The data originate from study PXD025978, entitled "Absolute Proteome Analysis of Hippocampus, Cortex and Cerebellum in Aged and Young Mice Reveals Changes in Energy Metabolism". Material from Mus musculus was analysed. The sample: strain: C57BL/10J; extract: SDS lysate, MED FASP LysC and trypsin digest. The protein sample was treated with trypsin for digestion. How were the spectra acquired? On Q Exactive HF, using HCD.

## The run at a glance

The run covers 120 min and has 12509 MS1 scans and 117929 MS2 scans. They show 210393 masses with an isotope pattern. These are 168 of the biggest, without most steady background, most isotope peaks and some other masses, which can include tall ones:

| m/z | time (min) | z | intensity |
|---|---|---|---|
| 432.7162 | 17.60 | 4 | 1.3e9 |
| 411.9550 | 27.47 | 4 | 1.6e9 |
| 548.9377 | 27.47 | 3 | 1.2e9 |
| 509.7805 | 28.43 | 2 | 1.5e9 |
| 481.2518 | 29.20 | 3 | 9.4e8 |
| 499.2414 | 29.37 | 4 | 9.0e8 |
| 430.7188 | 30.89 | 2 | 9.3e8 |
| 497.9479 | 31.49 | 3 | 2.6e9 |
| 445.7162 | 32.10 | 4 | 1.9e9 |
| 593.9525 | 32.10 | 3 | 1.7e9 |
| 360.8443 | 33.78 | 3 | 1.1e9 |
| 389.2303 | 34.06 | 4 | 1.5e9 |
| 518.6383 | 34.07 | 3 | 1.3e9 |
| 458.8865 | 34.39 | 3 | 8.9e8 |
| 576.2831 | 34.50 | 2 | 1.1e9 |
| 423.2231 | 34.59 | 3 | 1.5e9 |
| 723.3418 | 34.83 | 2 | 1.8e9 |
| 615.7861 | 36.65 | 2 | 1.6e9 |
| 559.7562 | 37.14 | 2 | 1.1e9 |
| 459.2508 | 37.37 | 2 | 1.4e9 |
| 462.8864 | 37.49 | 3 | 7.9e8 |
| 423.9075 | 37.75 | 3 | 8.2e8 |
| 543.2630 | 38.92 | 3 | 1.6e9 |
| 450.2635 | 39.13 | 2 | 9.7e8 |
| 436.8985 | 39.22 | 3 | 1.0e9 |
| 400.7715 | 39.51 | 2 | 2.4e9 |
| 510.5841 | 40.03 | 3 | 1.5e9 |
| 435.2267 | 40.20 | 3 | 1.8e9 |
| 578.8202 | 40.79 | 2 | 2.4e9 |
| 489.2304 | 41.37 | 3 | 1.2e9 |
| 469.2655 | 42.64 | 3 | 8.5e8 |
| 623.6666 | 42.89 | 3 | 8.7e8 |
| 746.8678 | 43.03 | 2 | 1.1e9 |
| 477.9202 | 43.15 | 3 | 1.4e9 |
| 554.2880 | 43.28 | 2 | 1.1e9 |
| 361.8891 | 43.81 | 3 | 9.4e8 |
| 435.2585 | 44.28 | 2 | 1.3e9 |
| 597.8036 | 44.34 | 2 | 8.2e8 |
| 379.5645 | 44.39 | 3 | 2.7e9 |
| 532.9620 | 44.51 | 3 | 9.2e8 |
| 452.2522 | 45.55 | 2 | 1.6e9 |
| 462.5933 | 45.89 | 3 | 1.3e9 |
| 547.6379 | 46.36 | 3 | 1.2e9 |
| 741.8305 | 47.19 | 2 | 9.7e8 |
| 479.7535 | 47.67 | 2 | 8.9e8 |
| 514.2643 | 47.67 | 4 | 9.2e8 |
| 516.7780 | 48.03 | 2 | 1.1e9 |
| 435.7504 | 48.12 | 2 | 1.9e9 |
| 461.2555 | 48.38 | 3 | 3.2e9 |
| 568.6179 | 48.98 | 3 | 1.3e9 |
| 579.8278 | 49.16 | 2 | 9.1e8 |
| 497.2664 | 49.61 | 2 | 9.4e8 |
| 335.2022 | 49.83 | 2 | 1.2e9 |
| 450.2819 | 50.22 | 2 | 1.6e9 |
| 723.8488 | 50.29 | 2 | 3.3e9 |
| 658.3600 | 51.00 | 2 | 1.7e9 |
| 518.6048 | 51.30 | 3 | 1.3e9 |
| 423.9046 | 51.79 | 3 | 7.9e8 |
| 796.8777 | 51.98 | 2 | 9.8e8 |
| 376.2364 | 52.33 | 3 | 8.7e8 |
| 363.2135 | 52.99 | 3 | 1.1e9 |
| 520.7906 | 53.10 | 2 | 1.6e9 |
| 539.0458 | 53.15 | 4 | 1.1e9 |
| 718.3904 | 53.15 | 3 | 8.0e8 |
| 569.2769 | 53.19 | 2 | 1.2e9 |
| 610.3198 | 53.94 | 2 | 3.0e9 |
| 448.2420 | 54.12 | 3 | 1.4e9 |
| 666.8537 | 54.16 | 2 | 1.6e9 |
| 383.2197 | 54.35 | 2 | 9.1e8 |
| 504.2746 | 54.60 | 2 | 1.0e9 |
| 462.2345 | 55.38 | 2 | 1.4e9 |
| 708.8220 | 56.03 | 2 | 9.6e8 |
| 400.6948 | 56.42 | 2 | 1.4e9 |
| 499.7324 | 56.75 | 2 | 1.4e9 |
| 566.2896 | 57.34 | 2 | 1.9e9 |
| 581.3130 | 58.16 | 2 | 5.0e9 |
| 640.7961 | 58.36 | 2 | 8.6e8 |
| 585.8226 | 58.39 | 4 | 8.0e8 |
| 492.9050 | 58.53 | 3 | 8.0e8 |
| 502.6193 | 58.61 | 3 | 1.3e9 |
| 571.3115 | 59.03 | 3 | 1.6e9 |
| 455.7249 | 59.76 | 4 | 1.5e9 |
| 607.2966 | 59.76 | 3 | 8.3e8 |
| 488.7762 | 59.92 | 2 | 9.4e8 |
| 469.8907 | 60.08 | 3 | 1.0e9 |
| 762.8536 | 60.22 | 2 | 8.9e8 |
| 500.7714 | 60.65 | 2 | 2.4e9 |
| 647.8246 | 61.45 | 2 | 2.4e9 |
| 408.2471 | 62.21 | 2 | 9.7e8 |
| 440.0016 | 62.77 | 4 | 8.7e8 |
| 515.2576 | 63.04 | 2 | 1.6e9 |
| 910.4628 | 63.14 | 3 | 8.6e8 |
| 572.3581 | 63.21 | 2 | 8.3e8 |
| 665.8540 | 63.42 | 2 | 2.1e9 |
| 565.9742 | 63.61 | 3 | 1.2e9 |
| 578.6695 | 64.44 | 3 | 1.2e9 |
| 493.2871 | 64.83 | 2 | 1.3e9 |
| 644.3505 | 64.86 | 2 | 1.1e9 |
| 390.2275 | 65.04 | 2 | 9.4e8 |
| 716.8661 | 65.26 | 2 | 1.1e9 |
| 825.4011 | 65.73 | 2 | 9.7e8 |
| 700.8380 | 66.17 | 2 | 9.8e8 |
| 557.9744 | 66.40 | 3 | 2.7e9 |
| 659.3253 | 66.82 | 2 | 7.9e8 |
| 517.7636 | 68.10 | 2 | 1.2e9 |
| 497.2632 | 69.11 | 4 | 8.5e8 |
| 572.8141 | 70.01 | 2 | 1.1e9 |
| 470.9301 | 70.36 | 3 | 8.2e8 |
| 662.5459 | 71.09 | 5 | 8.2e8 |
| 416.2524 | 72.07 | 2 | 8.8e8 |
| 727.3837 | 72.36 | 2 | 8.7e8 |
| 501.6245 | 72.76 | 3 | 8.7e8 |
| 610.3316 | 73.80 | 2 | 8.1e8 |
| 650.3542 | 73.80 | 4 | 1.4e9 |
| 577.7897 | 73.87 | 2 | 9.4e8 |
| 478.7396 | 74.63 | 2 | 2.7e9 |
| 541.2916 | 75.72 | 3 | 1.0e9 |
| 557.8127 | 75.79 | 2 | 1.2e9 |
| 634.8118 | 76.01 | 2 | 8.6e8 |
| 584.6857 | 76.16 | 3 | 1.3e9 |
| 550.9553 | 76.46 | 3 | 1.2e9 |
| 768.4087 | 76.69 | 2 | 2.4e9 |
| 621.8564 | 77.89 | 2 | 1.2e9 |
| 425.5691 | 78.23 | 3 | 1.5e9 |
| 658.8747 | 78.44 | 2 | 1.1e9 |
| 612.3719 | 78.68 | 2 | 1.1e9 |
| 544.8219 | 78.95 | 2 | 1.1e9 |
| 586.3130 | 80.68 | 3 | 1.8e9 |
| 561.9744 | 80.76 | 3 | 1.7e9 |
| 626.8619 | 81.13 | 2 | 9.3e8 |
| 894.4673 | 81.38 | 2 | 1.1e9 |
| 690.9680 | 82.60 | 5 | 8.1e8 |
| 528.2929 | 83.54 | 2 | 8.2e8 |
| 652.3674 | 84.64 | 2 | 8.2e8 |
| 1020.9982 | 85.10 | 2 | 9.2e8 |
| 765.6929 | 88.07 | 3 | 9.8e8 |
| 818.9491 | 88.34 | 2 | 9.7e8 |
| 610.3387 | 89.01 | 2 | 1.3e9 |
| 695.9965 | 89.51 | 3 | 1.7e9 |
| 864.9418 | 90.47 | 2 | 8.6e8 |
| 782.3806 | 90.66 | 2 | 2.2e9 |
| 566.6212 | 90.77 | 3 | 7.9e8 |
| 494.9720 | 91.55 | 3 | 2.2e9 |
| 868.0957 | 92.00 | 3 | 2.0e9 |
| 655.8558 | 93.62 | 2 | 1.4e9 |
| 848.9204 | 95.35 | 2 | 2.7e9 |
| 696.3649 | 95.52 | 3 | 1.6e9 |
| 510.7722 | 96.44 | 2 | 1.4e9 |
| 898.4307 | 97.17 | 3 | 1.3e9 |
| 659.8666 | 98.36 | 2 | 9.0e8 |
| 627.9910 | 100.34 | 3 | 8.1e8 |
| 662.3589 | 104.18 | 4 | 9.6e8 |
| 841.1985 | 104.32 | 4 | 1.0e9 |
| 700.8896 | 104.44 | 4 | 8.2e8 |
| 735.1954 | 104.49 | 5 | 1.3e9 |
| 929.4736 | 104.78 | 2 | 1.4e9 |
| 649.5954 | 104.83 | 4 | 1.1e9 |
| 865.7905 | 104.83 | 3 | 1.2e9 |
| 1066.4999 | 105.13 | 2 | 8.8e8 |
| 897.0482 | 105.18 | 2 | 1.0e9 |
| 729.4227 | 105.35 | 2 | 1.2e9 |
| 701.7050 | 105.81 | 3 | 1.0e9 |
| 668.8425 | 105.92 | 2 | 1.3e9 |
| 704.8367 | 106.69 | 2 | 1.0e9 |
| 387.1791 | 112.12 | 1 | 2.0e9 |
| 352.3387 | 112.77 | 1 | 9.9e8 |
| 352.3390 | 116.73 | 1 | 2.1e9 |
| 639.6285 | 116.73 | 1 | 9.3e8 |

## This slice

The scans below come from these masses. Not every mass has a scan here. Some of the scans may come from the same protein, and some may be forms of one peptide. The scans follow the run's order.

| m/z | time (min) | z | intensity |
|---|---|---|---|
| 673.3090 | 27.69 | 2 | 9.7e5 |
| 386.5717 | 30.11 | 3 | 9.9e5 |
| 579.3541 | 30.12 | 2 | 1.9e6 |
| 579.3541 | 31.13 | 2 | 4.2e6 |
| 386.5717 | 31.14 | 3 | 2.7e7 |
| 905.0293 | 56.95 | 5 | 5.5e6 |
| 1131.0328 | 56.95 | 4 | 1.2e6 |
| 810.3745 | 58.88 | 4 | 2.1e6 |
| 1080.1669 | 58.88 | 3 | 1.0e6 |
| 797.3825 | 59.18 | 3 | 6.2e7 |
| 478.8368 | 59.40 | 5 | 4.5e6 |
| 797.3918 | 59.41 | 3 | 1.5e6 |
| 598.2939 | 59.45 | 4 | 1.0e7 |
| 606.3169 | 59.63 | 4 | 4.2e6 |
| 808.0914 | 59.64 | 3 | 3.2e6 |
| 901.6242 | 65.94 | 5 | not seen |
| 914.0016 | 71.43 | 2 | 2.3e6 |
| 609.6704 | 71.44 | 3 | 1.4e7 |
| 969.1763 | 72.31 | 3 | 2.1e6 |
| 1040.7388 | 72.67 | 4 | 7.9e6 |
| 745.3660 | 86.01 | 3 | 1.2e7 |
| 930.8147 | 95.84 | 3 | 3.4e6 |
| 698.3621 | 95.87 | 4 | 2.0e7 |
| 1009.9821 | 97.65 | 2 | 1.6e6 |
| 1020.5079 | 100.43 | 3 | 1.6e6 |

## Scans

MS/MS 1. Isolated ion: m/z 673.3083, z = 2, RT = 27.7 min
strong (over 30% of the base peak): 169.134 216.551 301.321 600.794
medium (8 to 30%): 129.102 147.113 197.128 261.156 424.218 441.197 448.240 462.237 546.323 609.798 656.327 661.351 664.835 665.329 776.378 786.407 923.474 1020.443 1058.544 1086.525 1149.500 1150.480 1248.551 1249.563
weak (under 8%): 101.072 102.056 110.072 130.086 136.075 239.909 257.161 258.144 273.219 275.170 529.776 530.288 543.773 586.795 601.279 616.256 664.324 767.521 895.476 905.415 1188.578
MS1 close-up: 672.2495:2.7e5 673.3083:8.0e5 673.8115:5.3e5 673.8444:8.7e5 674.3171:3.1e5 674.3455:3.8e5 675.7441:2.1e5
Fragment ions:
y1	147.113
y2	275.170
y5	546.323
y6	661.351
y7	776.378
y8	905.415
y9	1020.443
y10	1149.500
y11	1248.551
b2	197.128
b4	441.197
y1-H2O	129.102
y1-NH3	130.086
y2-H2O	257.161
y2-NH3	258.144
a2	169.134
immonium Q	101.072
immonium E	102.056
y11 iso1	1249.563
Suggested sequence: PVEDEDDTGLQK (near certain, 99%)
Protein: Protocadherin 1 (Pcdh1, F7BJK1)

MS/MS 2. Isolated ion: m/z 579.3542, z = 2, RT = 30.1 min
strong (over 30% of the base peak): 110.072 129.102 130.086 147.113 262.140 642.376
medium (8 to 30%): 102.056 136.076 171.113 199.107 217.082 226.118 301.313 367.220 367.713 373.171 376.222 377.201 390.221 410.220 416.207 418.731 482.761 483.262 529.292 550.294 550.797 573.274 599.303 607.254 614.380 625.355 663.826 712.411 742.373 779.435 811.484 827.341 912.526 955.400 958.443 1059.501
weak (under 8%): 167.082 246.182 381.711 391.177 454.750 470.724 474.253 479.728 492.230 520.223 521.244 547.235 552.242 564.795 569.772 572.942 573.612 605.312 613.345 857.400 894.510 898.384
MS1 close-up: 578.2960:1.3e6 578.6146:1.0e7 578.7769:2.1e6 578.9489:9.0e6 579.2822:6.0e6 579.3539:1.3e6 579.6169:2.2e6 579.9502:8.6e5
Fragment ions:
y1	147.113
y2	246.182
b6	613.345
b7	712.411
b8	811.484
b9	912.526
y1-H2O	129.102
y1-NH3	130.086
b9-H2O	894.510
Suggested sequence: SARAQVVVTVK (very likely, 90%)
Protein: Protocadherin 1 (Pcdh1, F7BJK1)
Looks chimeric with: QMRIIHGAGYSEEDK, charge 3, m/z 578.61; its peaks: y2 262.140, b3 416.207, y4 520.223, b4 529.292, b5 642.376, b6 779.435, y7 827.341, y8 898.384, y9 955.400

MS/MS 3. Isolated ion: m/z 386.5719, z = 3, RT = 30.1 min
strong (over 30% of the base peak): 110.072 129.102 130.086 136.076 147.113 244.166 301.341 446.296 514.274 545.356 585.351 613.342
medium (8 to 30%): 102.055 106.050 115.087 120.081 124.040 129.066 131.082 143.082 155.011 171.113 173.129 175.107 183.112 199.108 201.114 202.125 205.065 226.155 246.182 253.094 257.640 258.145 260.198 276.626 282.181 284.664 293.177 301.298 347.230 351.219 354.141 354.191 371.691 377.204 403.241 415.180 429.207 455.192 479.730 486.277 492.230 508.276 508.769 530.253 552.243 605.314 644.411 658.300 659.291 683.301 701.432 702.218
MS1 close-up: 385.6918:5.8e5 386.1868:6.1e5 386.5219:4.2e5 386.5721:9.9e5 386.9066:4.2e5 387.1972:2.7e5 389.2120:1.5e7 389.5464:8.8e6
The same neutral mass as scan 2, at another charge and at about the same time. Shared peaks include that scan's b6, y1 and y2.
Fragment ions:
y1	147.113
y2	246.182
y3	347.230
y4	446.296
b5	514.274
b5++	257.640
b6	613.342
y1-H2O	129.102
y1-NH3	130.086
a2	131.082
a5	486.277
Suggested sequence: SARAQVVVTVK (near certain, 99%)
Protein: Protocadherin 1 (Pcdh1, F7BJK1)

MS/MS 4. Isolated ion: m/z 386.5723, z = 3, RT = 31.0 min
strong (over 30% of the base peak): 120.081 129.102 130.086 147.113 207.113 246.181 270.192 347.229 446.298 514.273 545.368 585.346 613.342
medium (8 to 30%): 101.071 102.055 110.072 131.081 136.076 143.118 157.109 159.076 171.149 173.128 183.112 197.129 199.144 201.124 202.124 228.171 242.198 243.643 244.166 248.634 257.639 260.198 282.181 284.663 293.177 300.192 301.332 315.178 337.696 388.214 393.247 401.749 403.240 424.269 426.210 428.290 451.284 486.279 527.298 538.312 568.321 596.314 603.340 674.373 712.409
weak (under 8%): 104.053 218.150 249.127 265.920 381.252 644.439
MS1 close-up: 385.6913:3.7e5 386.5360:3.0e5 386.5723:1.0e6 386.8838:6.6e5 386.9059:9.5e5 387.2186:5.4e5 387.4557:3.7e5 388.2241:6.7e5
The same precursor as scan 3. Shared peaks include that scan's b5, b5++, b6, y1, y2, y3 and y4.
Fragment ions:
y1	147.113
y2	246.181
y3	347.229
y4	446.298
y5	545.368
y6	644.439
b2	159.076
b3	315.178
b5	514.273
b5++	257.639
b6	613.342
b7	712.409
y1-H2O	129.102
y1-NH3	130.086
y2-H2O	228.171
y4-H2O	428.290
b5-H2O++	248.634
b5-NH3++	249.127
b6-NH3	596.314
a2	131.081
a5	486.279
a6	585.346
internal-VV-CO	171.149
internal-VT-CO	173.128
internal-VT-H2O	183.112
internal-VV	199.144
internal-VT	201.124
internal-VVT-H2O	282.181
internal-VVT	300.192
immonium Q	101.071
Suggested sequence: SARAQVVVTVK (near certain, 99%)
Protein: Protocadherin 1 (Pcdh1, F7BJK1)

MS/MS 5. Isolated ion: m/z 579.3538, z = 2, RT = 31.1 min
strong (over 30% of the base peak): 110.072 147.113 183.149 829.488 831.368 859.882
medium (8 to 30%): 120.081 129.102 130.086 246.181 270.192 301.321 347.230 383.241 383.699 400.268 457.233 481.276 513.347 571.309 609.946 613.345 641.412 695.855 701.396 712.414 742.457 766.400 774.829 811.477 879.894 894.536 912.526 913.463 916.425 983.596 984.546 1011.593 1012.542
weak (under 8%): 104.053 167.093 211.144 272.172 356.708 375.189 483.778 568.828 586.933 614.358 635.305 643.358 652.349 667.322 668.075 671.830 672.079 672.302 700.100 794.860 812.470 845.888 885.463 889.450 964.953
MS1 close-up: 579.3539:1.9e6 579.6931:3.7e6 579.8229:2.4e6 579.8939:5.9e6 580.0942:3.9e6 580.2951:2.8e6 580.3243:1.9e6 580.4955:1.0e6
Same precursor as scan 2. The peaks in common include scan 2's b6, b7, b8, b9, y1 and y2.
Fragment ions:
y1	147.113
y2	246.181
y3	347.230
b6	613.345
b7	712.414
b7++	356.708
b8	811.477
b9	912.526
b10	1011.593
y1-H2O	129.102
y1-NH3	130.086
a10	983.596
Suggested sequence: SARAQVVVTVK (near certain, 99%)
Protein: Protocadherin 1 (Pcdh1, F7BJK1)
Looks chimeric with: RIPGNNNFVK, charge 2, m/z 579.82; its peaks: b2 270.192, b6 652.349, b7 766.400, y8 889.450, b8 913.463

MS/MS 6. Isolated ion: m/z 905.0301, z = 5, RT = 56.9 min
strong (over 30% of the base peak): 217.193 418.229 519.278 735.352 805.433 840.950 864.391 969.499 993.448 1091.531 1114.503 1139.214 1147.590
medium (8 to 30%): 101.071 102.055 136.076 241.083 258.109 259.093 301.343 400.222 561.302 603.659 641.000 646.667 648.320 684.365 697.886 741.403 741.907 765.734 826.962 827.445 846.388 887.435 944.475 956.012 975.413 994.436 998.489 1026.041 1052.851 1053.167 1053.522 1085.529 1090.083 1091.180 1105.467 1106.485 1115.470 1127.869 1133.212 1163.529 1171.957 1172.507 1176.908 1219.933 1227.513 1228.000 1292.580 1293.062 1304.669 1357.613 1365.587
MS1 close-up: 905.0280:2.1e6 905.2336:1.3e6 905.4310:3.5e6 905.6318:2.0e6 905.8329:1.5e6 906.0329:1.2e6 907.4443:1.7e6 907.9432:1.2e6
Fragment ions:
y4	418.229
y5	519.278
y6	648.320
y7	735.352
y8	864.391
y9	993.448
y11	1163.529
y13	1365.587
y20++	1114.503
y23++	1292.580
b12++	697.886
b13++	741.403
b14++	805.433
b15++	840.950
b16+++	603.659
b17++	969.499
b17+++	646.667
b18++	1026.041
b18+++	684.365
b19++	1090.083
b20++	1147.590
b26+++	998.489
b27+++	1052.851
b28+++	1091.180
b30+++	1139.214
b31+++	1176.908
b32+++	1219.933
y4-H2O	400.222
y8-H2O	846.388
y9-H2O	975.413
y20-H2O++	1105.467
y22-NH3++	1227.513
a1	101.071
internal-EE-H2O	241.083
internal-QE	258.109
internal-EE	259.093
immonium E	102.055
immonium Y	136.076
b13++ iso1	741.907
Suggested sequence: QLPHRRVTFSATSQAQELQDPSQHSYYDSGLEESETPSSK (near certain, 99%)
Protein: Protocadherin 1 (Pcdh1, F7BJK1)

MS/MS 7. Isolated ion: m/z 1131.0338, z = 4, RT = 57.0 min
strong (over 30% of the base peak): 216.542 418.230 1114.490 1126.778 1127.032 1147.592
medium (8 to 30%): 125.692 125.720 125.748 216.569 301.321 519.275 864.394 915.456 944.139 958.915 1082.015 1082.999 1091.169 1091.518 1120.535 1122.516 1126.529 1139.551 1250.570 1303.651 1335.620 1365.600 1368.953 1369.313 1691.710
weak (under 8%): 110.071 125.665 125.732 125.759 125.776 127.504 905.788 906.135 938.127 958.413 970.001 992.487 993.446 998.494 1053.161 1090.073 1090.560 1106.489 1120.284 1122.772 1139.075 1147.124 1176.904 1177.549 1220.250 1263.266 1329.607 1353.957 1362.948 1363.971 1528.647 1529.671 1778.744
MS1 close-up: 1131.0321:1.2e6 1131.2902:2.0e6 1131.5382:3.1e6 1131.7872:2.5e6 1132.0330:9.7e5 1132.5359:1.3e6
The same neutral mass as scan 6, in a different charge state and at about the same time. Shared peaks include that scan's b28+++, b31+++, y4, y5, y8, y9, y13 and y20++.
Fragment ions:
y4	418.230
y5	519.275
y8	864.394
y9	993.446
y12	1250.570
y13	1365.600
y14	1528.647
y15	1691.710
y16	1778.744
y17++	958.413
y20++	1114.490
b19++	1090.073
b20++	1147.592
b23++	1303.651
b25+++	944.139
b26+++	998.494
b28+++	1091.169
b31+++	1176.904
b20-NH3++	1139.075
precursor-H2O++++	1126.529
precursor-NH3++++	1126.778
immonium H	110.071
y17++ iso1	958.915
precursor-NH3++++ iso1	1127.032
Suggested sequence: QLPHRRVTFSATSQAQELQDPSQHSYYDSGLEESETPSSK (very likely, 90%)
Protein: Protocadherin 1 (Pcdh1, F7BJK1)

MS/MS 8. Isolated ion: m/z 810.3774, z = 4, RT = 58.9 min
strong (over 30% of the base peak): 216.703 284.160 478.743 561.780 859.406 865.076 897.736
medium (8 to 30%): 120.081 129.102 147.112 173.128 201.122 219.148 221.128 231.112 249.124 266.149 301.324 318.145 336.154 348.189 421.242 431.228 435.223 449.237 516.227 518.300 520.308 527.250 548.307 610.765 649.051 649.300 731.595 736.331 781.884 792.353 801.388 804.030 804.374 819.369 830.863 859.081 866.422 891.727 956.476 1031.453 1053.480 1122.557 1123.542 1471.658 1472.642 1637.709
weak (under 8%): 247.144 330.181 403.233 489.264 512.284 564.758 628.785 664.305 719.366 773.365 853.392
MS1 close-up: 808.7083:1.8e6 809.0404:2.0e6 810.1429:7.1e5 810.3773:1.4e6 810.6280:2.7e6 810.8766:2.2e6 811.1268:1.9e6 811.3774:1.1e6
Fragment ions:
y1	147.112
y4	518.300
y7	859.406
y8	956.476
y8++	478.743
y10++	610.765
y16++	830.863
y25+++	897.736
b2	201.122
b4	449.237
b5	548.307
b29+++	1031.453
y1-H2O	129.102
y10-H3PO4	1122.557
y10-H3PO4++	561.780
y16-H3PO4++	781.884
b3-H2O	284.160
b4-H2O	431.228
a2	173.128
a4	421.242
a5	520.308
internal-STF-H2O	318.145
internal-TFV-H2O	330.181
internal-STF	336.154
internal-TFV	348.189
internal-STFV	435.223
immonium F	120.081
Suggested sequence: LSTFVPYQDRGGQEPAGAGSPS[Phospho]PPEDRNTK (very likely, 90%)
Protein: Protocadherin 1 (Pcdh1, F7BJK1)

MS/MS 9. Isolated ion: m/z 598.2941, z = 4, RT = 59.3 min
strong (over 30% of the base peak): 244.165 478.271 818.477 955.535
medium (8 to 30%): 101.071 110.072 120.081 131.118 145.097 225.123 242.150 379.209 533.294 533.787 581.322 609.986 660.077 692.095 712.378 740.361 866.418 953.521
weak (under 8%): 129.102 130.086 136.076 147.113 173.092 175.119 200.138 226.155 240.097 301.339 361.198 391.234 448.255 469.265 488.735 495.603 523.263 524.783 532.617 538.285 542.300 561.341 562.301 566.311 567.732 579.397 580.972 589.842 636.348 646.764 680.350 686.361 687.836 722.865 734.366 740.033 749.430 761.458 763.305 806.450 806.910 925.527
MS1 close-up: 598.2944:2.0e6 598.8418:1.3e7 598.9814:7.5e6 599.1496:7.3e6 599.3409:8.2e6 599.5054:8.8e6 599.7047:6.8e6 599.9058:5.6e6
Fragment ions:
y1	147.113
y7	763.305
y10++	567.732
y12++	646.764
y20+++	740.033
b2	173.092
y1-H2O	129.102
y1-NH3	130.086
a2	145.097
a3	242.150
immonium H	110.072
immonium F	120.081
immonium Y	136.076
Suggested sequence: TAPVRLLPSYSAFSHSSHDSCK (toss-up, 60%)
Protein: Protocadherin 1 (Pcdh1, F7BJK1), if the peptide is right
Looks chimeric with: LQHGSILGFPK, charge 2, m/z 598.84; its peaks: y2 244.165, b3 379.209, y3 391.234, y4 448.255, b5 523.263, y5 561.341, b6 636.348, b7 749.430, y7 761.458, b8 806.450, y8 818.477, b9 953.521, y9 955.535

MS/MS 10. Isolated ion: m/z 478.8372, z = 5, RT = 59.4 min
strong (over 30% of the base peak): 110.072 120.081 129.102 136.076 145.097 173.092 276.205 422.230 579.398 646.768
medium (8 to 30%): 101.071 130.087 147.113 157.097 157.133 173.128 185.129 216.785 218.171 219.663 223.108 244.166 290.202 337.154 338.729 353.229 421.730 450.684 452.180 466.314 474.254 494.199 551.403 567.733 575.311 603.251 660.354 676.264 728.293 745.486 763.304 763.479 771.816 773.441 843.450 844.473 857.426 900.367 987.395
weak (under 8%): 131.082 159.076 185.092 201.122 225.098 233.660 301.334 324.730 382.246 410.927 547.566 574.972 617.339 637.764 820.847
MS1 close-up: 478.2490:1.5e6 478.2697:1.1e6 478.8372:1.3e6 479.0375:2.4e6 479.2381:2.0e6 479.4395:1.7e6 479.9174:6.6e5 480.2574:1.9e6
Fragment ions:
y1	147.113
y3	337.154
y4	452.180
y6	676.264
y7	763.304
y8	900.367
y8++	450.684
y9	987.395
y9++	494.199
y10++	567.733
y11++	603.251
y12++	646.768
y13++	728.293
y14++	771.816
b2	173.092
y1-H2O	129.102
y1-NH3	130.087
y12-H2O++	637.764
a2	145.097
internal-SA-CO	131.082
internal-PS-CO	157.097
internal-SA	159.076
internal-PS	185.092
internal-SH	225.098
internal-PVR	353.229
internal-PVRL	466.314
internal-PVRLL	579.398
immonium H	110.072
immonium F	120.081
immonium Y	136.076
Suggested sequence: TAPVRLLPSYSAFSHSSHDSCK (near certain, 99%)
Protein: Protocadherin 1 (Pcdh1, F7BJK1)

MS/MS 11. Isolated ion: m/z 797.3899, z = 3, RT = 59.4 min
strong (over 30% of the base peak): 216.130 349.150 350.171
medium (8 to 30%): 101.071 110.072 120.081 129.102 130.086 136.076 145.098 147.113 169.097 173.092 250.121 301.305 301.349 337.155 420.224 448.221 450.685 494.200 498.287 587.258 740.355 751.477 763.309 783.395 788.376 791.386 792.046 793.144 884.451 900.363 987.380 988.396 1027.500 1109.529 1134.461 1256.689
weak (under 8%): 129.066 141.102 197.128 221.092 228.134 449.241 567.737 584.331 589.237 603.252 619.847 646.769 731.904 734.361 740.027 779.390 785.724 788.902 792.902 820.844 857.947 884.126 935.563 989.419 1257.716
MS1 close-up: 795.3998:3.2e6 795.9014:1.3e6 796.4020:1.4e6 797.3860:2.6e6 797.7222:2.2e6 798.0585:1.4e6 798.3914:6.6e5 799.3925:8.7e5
The same neutral mass as scan 10, at another charge and at about the same time. The peaks in common include that scan's y7, y8, y8++, y9, y9++, y10++, y11++ and y12++.
Fragment ions:
y1	147.113
y2	250.121
y3	337.155
y5	589.237
y7	763.309
y8	900.363
y8++	450.685
y9	987.380
y9++	494.200
y10	1134.461
y10++	567.737
y11++	603.252
y12++	646.769
y20++	1109.529
y20+++	740.027
b2	173.092
b7	751.477
b9	935.563
b12	1256.689
b16++	857.947
b19++	1027.500
y1-H2O	129.102
y1-NH3	130.086
b11-H2O++	584.331
b12-H2O++	619.847
a2	145.098
precursor-H2O+++	791.386
immonium H	110.072
immonium F	120.081
immonium Y	136.076
Suggested sequence: TAPVRLLPSYSAFSHSSHDSCK (near certain, 99%)
Protein: Protocadherin 1 (Pcdh1, F7BJK1)

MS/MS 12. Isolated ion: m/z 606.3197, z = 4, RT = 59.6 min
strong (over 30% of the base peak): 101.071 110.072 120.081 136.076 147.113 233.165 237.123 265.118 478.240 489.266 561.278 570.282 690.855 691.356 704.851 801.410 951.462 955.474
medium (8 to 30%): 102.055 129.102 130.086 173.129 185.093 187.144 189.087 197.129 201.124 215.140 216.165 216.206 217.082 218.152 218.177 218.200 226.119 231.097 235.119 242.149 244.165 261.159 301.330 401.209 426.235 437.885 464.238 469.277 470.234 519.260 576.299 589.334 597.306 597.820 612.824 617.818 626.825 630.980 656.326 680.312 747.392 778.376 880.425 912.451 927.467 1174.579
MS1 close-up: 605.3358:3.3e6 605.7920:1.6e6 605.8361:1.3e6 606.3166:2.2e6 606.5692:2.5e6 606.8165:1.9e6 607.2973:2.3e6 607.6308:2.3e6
Fragment ions:
y1	147.113
y5	489.266
y6	576.299
y8	801.410
y8++	401.209
b8	955.474
b8++	478.240
b10++	570.282
b11++	626.825
b12++	690.855
b13++	747.392
y1-H2O	129.102
y1-NH3	130.086
b10-H2O++	561.278
b11-H2O++	617.818
internal-SI-CO	173.129
internal-SP	185.093
internal-SI	201.124
internal-QP	226.119
internal-IQ	242.149
internal-PSIQ	426.235
immonium Q	101.071
immonium H	110.072
immonium Y	136.076
b12++ iso1	691.356
Suggested sequence: HYRSNSPLPSIQLQPQSPSASK (very likely, 90%)
Protein: Protocadherin 1 (Pcdh1, F7BJK1)

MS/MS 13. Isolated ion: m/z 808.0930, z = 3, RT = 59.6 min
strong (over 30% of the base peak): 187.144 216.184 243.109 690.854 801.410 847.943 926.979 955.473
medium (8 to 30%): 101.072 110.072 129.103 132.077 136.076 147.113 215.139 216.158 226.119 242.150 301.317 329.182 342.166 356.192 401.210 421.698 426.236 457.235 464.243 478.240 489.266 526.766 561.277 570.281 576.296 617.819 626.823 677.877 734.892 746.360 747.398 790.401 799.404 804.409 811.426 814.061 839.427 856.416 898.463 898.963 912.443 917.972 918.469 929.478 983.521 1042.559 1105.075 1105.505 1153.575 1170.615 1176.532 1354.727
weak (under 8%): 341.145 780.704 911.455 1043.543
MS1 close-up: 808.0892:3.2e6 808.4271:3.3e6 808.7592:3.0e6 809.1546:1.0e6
The same neutral mass as scan 12, in a different charge state and at about the same time. The peaks in common include that scan's b11++, b12++, b13++, y1, y5, y6, y8 and y8++.
Fragment ions:
y1	147.113
y5	489.266
y6	576.296
y8	801.410
y8++	401.210
y9	929.478
y10	1042.559
y11	1170.615
y19++	983.521
b3	457.235
b7++	421.698
b8	955.473
b8++	478.240
b9++	526.766
b10++	570.281
b11++	626.823
b12++	690.854
b13++	747.398
b14++	811.426
y1-H2O	129.103
y9-H2O	911.455
y9-NH3	912.443
y11-NH3	1153.575
b10-H2O++	561.277
b11-H2O++	617.819
internal-QP	226.119
internal-IQ	242.150
internal-SIQ	329.182
internal-PSIQ	426.236
immonium Q	101.072
immonium H	110.072
immonium Y	136.076
Suggested sequence: HYRSNSPLPSIQLQPQSPSASK (very likely, 90%)
Protein: Protocadherin 1 (Pcdh1, F7BJK1)

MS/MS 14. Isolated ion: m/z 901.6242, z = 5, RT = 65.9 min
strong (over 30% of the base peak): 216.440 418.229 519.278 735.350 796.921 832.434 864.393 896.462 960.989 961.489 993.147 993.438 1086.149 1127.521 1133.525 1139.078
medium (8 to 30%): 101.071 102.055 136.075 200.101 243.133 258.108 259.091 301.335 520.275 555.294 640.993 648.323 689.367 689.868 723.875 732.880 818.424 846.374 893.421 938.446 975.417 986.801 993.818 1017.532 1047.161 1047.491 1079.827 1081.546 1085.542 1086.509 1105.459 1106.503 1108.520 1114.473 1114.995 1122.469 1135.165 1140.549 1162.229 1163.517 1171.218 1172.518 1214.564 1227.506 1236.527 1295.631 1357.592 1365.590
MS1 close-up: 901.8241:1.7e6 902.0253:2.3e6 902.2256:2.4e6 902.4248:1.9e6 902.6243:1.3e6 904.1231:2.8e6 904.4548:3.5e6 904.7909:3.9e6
Against scan 7, this peptide measures about 17.02 Da lighter. Shared peaks include scan 7's y4, y5, y8, y9, y13 and y20++. Moved by the same mass, divided by the ion's charge: that scan's b19++ to 1081.546, b20++ to 1139.078, b25+++ to 938.446, b31+++ to 1171.218.
Fragment ions:
y4	418.229
y5	519.278
y6	648.323
y7	735.350
y8	864.393
y9	993.438
y10	1106.503
y13	1365.590
y15++	846.374
y20++	1114.473
b12++	689.367
b13++	732.880
b14++	796.921
b15++	832.434
b15+++	555.294
b16++	896.462
b17++	960.989
b17+++	640.993
b18++	1017.532
b19++	1081.546
b20++	1139.078
b25+++	938.446
b27+++	1047.161
b30+++	1133.525
b31+++	1171.218
y9-H2O	975.417
y20-H2O++	1105.459
y22-NH3++	1227.506
b13-H2O++	723.875
internal-QA	200.101
internal-EL	243.133
internal-QE	258.108
internal-EE	259.091
immonium Q	101.071
immonium E	102.055
immonium Y	136.075
b12++ iso1	689.868
b17++ iso1	961.489
b27+++ iso1	1047.491
Suggested sequence: [Gln->pyro-Glu]-QLPHRRVTFSATSQAQELQDPSQHSYYDSGLEESETPSSK (very likely, 90%)
Protein: Protocadherin 1 (Pcdh1, F7BJK1)

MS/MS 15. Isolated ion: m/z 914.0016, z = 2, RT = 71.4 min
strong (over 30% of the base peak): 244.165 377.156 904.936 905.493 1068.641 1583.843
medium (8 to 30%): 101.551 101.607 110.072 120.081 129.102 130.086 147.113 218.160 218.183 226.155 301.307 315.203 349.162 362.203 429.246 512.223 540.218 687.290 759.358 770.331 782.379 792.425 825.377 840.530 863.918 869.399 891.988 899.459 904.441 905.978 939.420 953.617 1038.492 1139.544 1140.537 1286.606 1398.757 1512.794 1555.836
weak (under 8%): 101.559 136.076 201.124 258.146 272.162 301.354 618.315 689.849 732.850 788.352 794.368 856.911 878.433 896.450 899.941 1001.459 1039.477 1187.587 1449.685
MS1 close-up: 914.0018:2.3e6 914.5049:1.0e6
Fragment ions:
y1	147.113
y2	244.165
y3	315.203
y4	429.246
y7	759.358
y11	1187.587
y14	1555.836
b3	272.162
b8	840.530
b9	953.617
b10	1068.641
b13	1398.757
b14	1512.794
b15	1583.843
b15++	792.425
y1-H2O	129.102
y1-NH3	130.086
y2-H2O	226.155
precursor-NH3++	905.493
internal-VT	201.124
Suggested sequence: SALLRVTVLDTNDNAPK (near certain, 99%)
Protein: Protocadherin 1 (Pcdh1, F7BJK1)

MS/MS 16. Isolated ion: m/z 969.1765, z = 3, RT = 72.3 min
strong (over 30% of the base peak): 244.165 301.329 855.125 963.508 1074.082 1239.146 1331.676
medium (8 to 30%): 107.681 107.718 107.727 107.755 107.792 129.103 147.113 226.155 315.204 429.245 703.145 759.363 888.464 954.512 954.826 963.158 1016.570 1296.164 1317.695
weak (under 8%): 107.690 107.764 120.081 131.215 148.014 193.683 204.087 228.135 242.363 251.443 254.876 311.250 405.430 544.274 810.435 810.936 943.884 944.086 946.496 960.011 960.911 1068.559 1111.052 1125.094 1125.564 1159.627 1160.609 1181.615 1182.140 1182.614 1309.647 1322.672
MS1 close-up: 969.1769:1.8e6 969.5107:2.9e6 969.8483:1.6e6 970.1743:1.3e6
Compared with scan 15, this peptide measures about 1078.52 Da heavier. The peaks in common include that scan's y1, y2, y3, y4 and y7. Shifted by that mass, divided by the ion's charge: scan 15's b15++ to 1331.676 (b26++ here).
Fragment ions:
y1	147.113
y2	244.165
y3	315.204
y4	429.245
y5	544.274
y7	759.363
y25+++	855.125
b2	228.135
b16++	810.435
b20++	1016.570
b21++	1074.082
b23++	1181.615
b24++	1239.146
b25++	1296.164
b26++	1331.676
y1-H2O	129.103
y2-H2O	226.155
y22-NH3++	1159.627
b26-H2O++	1322.672
precursor-NH3+++	963.508
b16++ iso1	810.936
Suggested sequence: VQDGGNPPRASSALLRVTVLDTNDNAPK (very likely, 90%)
Protein: Protocadherin 1 (Pcdh1, F7BJK1)

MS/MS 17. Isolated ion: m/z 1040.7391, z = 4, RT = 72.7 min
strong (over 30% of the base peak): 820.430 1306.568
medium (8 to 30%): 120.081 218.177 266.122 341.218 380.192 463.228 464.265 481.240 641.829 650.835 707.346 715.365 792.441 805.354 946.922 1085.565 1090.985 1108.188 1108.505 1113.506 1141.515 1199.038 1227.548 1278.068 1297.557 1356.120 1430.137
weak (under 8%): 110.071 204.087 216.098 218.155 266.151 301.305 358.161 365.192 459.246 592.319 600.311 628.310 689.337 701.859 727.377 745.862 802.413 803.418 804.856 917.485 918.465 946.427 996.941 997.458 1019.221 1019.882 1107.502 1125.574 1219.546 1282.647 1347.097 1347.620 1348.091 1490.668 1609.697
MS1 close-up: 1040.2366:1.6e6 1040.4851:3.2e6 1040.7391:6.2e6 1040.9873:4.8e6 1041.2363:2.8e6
Fragment ions:
y3	341.218
y9	1125.574
y12	1490.668
y16++	946.427
y17++	996.941
y19++	1090.985
y20++	1141.515
y21++	1199.038
y22++	1227.548
y23++	1278.068
y24++	1306.568
y25++	1356.120
y31+++	1113.506
b2	266.122
b3	365.192
b4	464.265
b5	592.319
b6	707.346
b7	820.430
b8	917.485
b8++	459.246
b10	1085.565
b11++	600.311
b12++	650.835
b15++	802.413
y24-H2O++	1297.557
y25-H2O++	1347.097
b6-H2O	689.337
b12-H2O	1282.647
b12-H2O++	641.829
b13-H2O++	715.365
a7	792.441
internal-NT	216.098
internal-PPA	266.151
internal-PPAN	380.192
internal-PPANT	481.240
internal-PPANTF	628.310
immonium H	110.071
immonium F	120.081
y16++ iso1	946.922
Suggested sequence: HQVVQDLPPANTFVGTGDTTSTGSEQYSDYSYRTNPPK selected as M+2 (near certain, 99%)
Protein: Protocadherin 1 (Pcdh1, F7BJK1)

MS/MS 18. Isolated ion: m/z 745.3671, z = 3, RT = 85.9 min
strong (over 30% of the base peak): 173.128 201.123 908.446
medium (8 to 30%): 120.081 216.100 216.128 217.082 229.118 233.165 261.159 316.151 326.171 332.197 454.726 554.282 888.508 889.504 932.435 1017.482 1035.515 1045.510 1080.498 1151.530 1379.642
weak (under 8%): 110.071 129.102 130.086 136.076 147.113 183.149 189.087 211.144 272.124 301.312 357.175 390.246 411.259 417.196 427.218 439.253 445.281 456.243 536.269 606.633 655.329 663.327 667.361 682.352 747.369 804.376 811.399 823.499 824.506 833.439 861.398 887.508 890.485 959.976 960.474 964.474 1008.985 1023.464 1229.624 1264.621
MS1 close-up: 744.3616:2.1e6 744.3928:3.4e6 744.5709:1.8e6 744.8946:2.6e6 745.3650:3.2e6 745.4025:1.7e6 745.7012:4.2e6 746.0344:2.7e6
Fragment ions:
y1	147.113
y3	390.246
y5	682.352
y6	811.399
y7	908.446
y7++	454.726
y8	1023.464
y9	1080.498
y10	1151.530
y11	1264.621
y12	1379.642
y14++	804.376
y17++	959.976
y18++	1017.482
b2	201.123
b3	316.151
b4	417.196
y1-H2O	129.102
y1-NH3	130.086
y18-NH3++	1008.985
a2	173.128
internal-PL-CO	183.149
internal-DT-CO	189.087
internal-PL	211.144
internal-DT	217.082
internal-LD	229.118
internal-PLD	326.171
internal-DIAG	357.175
internal-LDTP	427.218
internal-PLDI	439.253
internal-PLDID	554.282
internal-PLDIDI	667.361
immonium Y	136.076
y17++ iso1	960.474
Suggested sequence: SLDTPLDIDIAGDPEYERSK (near certain, 99%)
Protein: Protocadherin 1 (Pcdh1, F7BJK1)

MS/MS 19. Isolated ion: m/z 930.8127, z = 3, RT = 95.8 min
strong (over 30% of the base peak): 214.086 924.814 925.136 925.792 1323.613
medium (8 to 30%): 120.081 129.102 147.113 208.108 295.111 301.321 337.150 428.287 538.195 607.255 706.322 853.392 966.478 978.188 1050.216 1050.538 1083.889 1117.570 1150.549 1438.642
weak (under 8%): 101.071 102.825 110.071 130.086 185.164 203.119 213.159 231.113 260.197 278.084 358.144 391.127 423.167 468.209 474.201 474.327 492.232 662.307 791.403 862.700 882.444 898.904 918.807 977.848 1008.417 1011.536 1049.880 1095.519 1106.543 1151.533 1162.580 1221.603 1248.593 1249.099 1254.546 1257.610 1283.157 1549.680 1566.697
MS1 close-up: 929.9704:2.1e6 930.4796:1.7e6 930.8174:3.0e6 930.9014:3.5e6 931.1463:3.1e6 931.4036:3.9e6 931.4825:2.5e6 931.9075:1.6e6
Fragment ions:
y1	147.113
y2	260.197
y4	474.327
y12++	791.403
y19++	1162.580
y21++	1283.157
y1-H2O	129.102
y1-NH3	130.086
b2-H2O	208.108
b3-NH3	337.150
b19-NH3++	1150.549
b21-NH3++	1257.610
a1	101.071
precursor-H2O+++	924.814
precursor-NH3+++	925.136
Suggested sequence: QPQLIVMGNLDRERWDSYDLTIK (very likely, 90%)
Protein: Protocadherin 1 (Pcdh1, F7BJK1)
Looks chimeric with: FM[Oxidation]QDPMEIFVDDETK, charge 2, m/z 930.90; its peaks: b2 295.111, b3 423.167, y4 492.232, b4 538.195, y5 607.255, y6 706.322, y7 853.392, y8 966.478, b8 1008.417, y9 1095.519, b10 1254.546, y11 1323.613, y12 1438.642, y13 1566.697

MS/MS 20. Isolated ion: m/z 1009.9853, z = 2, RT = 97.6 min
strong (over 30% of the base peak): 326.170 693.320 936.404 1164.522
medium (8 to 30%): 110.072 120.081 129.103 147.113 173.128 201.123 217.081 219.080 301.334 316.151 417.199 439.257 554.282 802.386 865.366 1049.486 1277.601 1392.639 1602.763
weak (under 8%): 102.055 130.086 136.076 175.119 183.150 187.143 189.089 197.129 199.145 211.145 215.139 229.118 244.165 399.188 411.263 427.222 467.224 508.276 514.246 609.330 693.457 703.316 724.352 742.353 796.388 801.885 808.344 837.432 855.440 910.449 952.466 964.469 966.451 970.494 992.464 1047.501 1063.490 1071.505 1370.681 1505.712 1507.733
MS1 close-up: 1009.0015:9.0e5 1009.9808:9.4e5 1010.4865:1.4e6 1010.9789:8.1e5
Relative to scan 18, this peptide measures about 215.12 Da lighter. The peaks in common include scan 18's b2, b3 and b4. Moved by the same mass: that scan's y3 to 175.119 (y1 here), y5 to 467.224 (y3 here), y7 to 693.320 (y5 here), y8 to 808.344 (y6 here), y9 to 865.366 (y7 here).
Fragment ions:
y1	175.119
y3	467.224
y5	693.320
y6	808.344
y7	865.366
y8	936.404
y9	1049.486
y10	1164.522
y11	1277.601
y12	1392.639
y13	1505.712
y14	1602.763
y14++	801.885
y17++	966.451
b2	201.123
b3	316.151
b4	417.199
b5	514.246
b7	742.353
b8	855.440
b4-H2O	399.188
b6-H2O	609.330
b7-H2O	724.352
b8-H2O	837.432
b9-H2O	952.466
a2	173.128
internal-PL-CO	183.150
internal-DT-CO	189.089
internal-PL	211.145
internal-DT	217.081
internal-LD	229.118
internal-PLD	326.170
internal-PLDI	439.257
internal-PLDID	554.282
immonium E	102.055
immonium Y	136.076
y14++ iso1	802.386
Suggested sequence: SLDTPLDIDIAGDPEYER (near certain, 99%)
Protein: Protocadherin 1 (Pcdh1, F7BJK1)

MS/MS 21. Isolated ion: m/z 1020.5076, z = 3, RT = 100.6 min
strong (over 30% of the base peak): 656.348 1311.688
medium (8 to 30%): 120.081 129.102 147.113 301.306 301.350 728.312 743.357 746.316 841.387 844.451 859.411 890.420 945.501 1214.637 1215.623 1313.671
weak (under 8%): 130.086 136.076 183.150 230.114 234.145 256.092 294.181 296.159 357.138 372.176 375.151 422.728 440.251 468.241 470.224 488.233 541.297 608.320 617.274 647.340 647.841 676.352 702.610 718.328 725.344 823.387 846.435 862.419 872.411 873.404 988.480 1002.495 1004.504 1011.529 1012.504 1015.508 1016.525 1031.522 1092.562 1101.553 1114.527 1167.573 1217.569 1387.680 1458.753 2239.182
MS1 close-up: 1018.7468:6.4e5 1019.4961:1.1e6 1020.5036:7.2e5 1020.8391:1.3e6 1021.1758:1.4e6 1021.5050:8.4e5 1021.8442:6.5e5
Fragment ions:
y1	147.113
y7	676.352
y9	844.451
y9++	422.728
y10	945.501
y11	1016.525
y13	1214.637
y14	1311.688
y14++	656.348
y15	1458.753
b4	375.151
b5	488.233
b6	617.274
b7	746.316
b8	859.411
y1-H2O	129.102
y1-NH3	130.086
y14-H2O++	647.340
y14-NH3++	647.841
b3-H2O	256.092
b4-H2O	357.138
b5-H2O	470.224
b7-H2O	728.312
b8-H2O	841.387
a7	718.328
internal-TQ	230.114
internal-PPT	296.159
internal-LEE	372.176
internal-PLTQ	440.251
internal-PPTAT	468.241
internal-PLTQT	541.297
immonium F	120.081
Suggested sequence: DSATLEEIPLTQTSDFPPTATPASAQTAAK (very likely, 90%)
Protein: Protocadherin 1 (Pcdh1, F7BJK1)

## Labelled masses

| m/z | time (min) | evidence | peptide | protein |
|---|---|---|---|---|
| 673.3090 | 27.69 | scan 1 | PVEDEDDTGLQK | Pcdh1 |
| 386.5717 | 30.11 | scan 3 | SARAQVVVTVK | Pcdh1 |
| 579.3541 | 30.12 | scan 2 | SARAQVVVTVK | Pcdh1 |
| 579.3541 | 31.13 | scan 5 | SARAQVVVTVK | Pcdh1 |
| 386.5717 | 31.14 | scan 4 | SARAQVVVTVK | Pcdh1 |
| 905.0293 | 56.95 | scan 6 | QLPHRRVTFSATSQAQELQDPSQHSYYDSGLEESETPSSK | Pcdh1 |
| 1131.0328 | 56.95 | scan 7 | QLPHRRVTFSATSQAQELQDPSQHSYYDSGLEESETPSSK | Pcdh1 |
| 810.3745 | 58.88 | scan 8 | LSTFVPYQDRGGQEPAGAGSPS[Phospho]PPEDRNTK | Pcdh1 |
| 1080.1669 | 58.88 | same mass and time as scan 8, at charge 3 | LSTFVPYQDRGGQEPAGAGSPS[Phospho]PPEDRNTK | Pcdh1 |
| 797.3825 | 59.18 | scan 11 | TAPVRLLPSYSAFSHSSHDSCK | Pcdh1 |
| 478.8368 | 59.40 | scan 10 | TAPVRLLPSYSAFSHSSHDSCK | Pcdh1 |
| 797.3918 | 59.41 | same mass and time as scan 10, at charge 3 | TAPVRLLPSYSAFSHSSHDSCK | Pcdh1 |
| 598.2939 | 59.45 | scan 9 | TAPVRLLPSYSAFSHSSHDSCK (uncertain) | Pcdh1, if the peptide is right |
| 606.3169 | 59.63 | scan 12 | HYRSNSPLPSIQLQPQSPSASK | Pcdh1 |
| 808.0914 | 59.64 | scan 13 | HYRSNSPLPSIQLQPQSPSASK | Pcdh1 |
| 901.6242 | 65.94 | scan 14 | [Gln->pyro-Glu]-QLPHRRVTFSATSQAQELQDPSQHSYYDSGLEESETPSSK | Pcdh1 |
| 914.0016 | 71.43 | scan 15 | SALLRVTVLDTNDNAPK | Pcdh1 |
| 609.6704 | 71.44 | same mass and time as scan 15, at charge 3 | SALLRVTVLDTNDNAPK | Pcdh1 |
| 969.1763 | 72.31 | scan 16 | VQDGGNPPRASSALLRVTVLDTNDNAPK | Pcdh1 |
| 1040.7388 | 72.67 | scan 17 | HQVVQDLPPANTFVGTGDTTSTGSEQYSDYSYRTNPPK selected as M+2 | Pcdh1 |
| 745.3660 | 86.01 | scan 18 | SLDTPLDIDIAGDPEYERSK | Pcdh1 |
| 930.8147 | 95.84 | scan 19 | QPQLIVMGNLDRERWDSYDLTIK | Pcdh1 |
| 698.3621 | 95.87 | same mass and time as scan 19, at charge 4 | QPQLIVMGNLDRERWDSYDLTIK | Pcdh1 |
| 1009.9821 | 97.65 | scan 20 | SLDTPLDIDIAGDPEYER | Pcdh1 |
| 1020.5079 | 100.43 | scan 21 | DSATLEEIPLTQTSDFPPTATPASAQTAAK | Pcdh1 |

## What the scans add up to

- Scans 1, 2, 3, 4, 5, 6, 7, 8, 10, 11, 12, 13, 14, 15, 16, 17, 18, 19, 20 and 21: 13 peptides of Protocadherin 1 (Pcdh1, F7BJK1). These scans cover residues 68-118, 207-217, 668-687, 763-774, 807-828, 830-867, 872-911 and 991-1072 of its 1077 residues. Scan 9 may belong here too.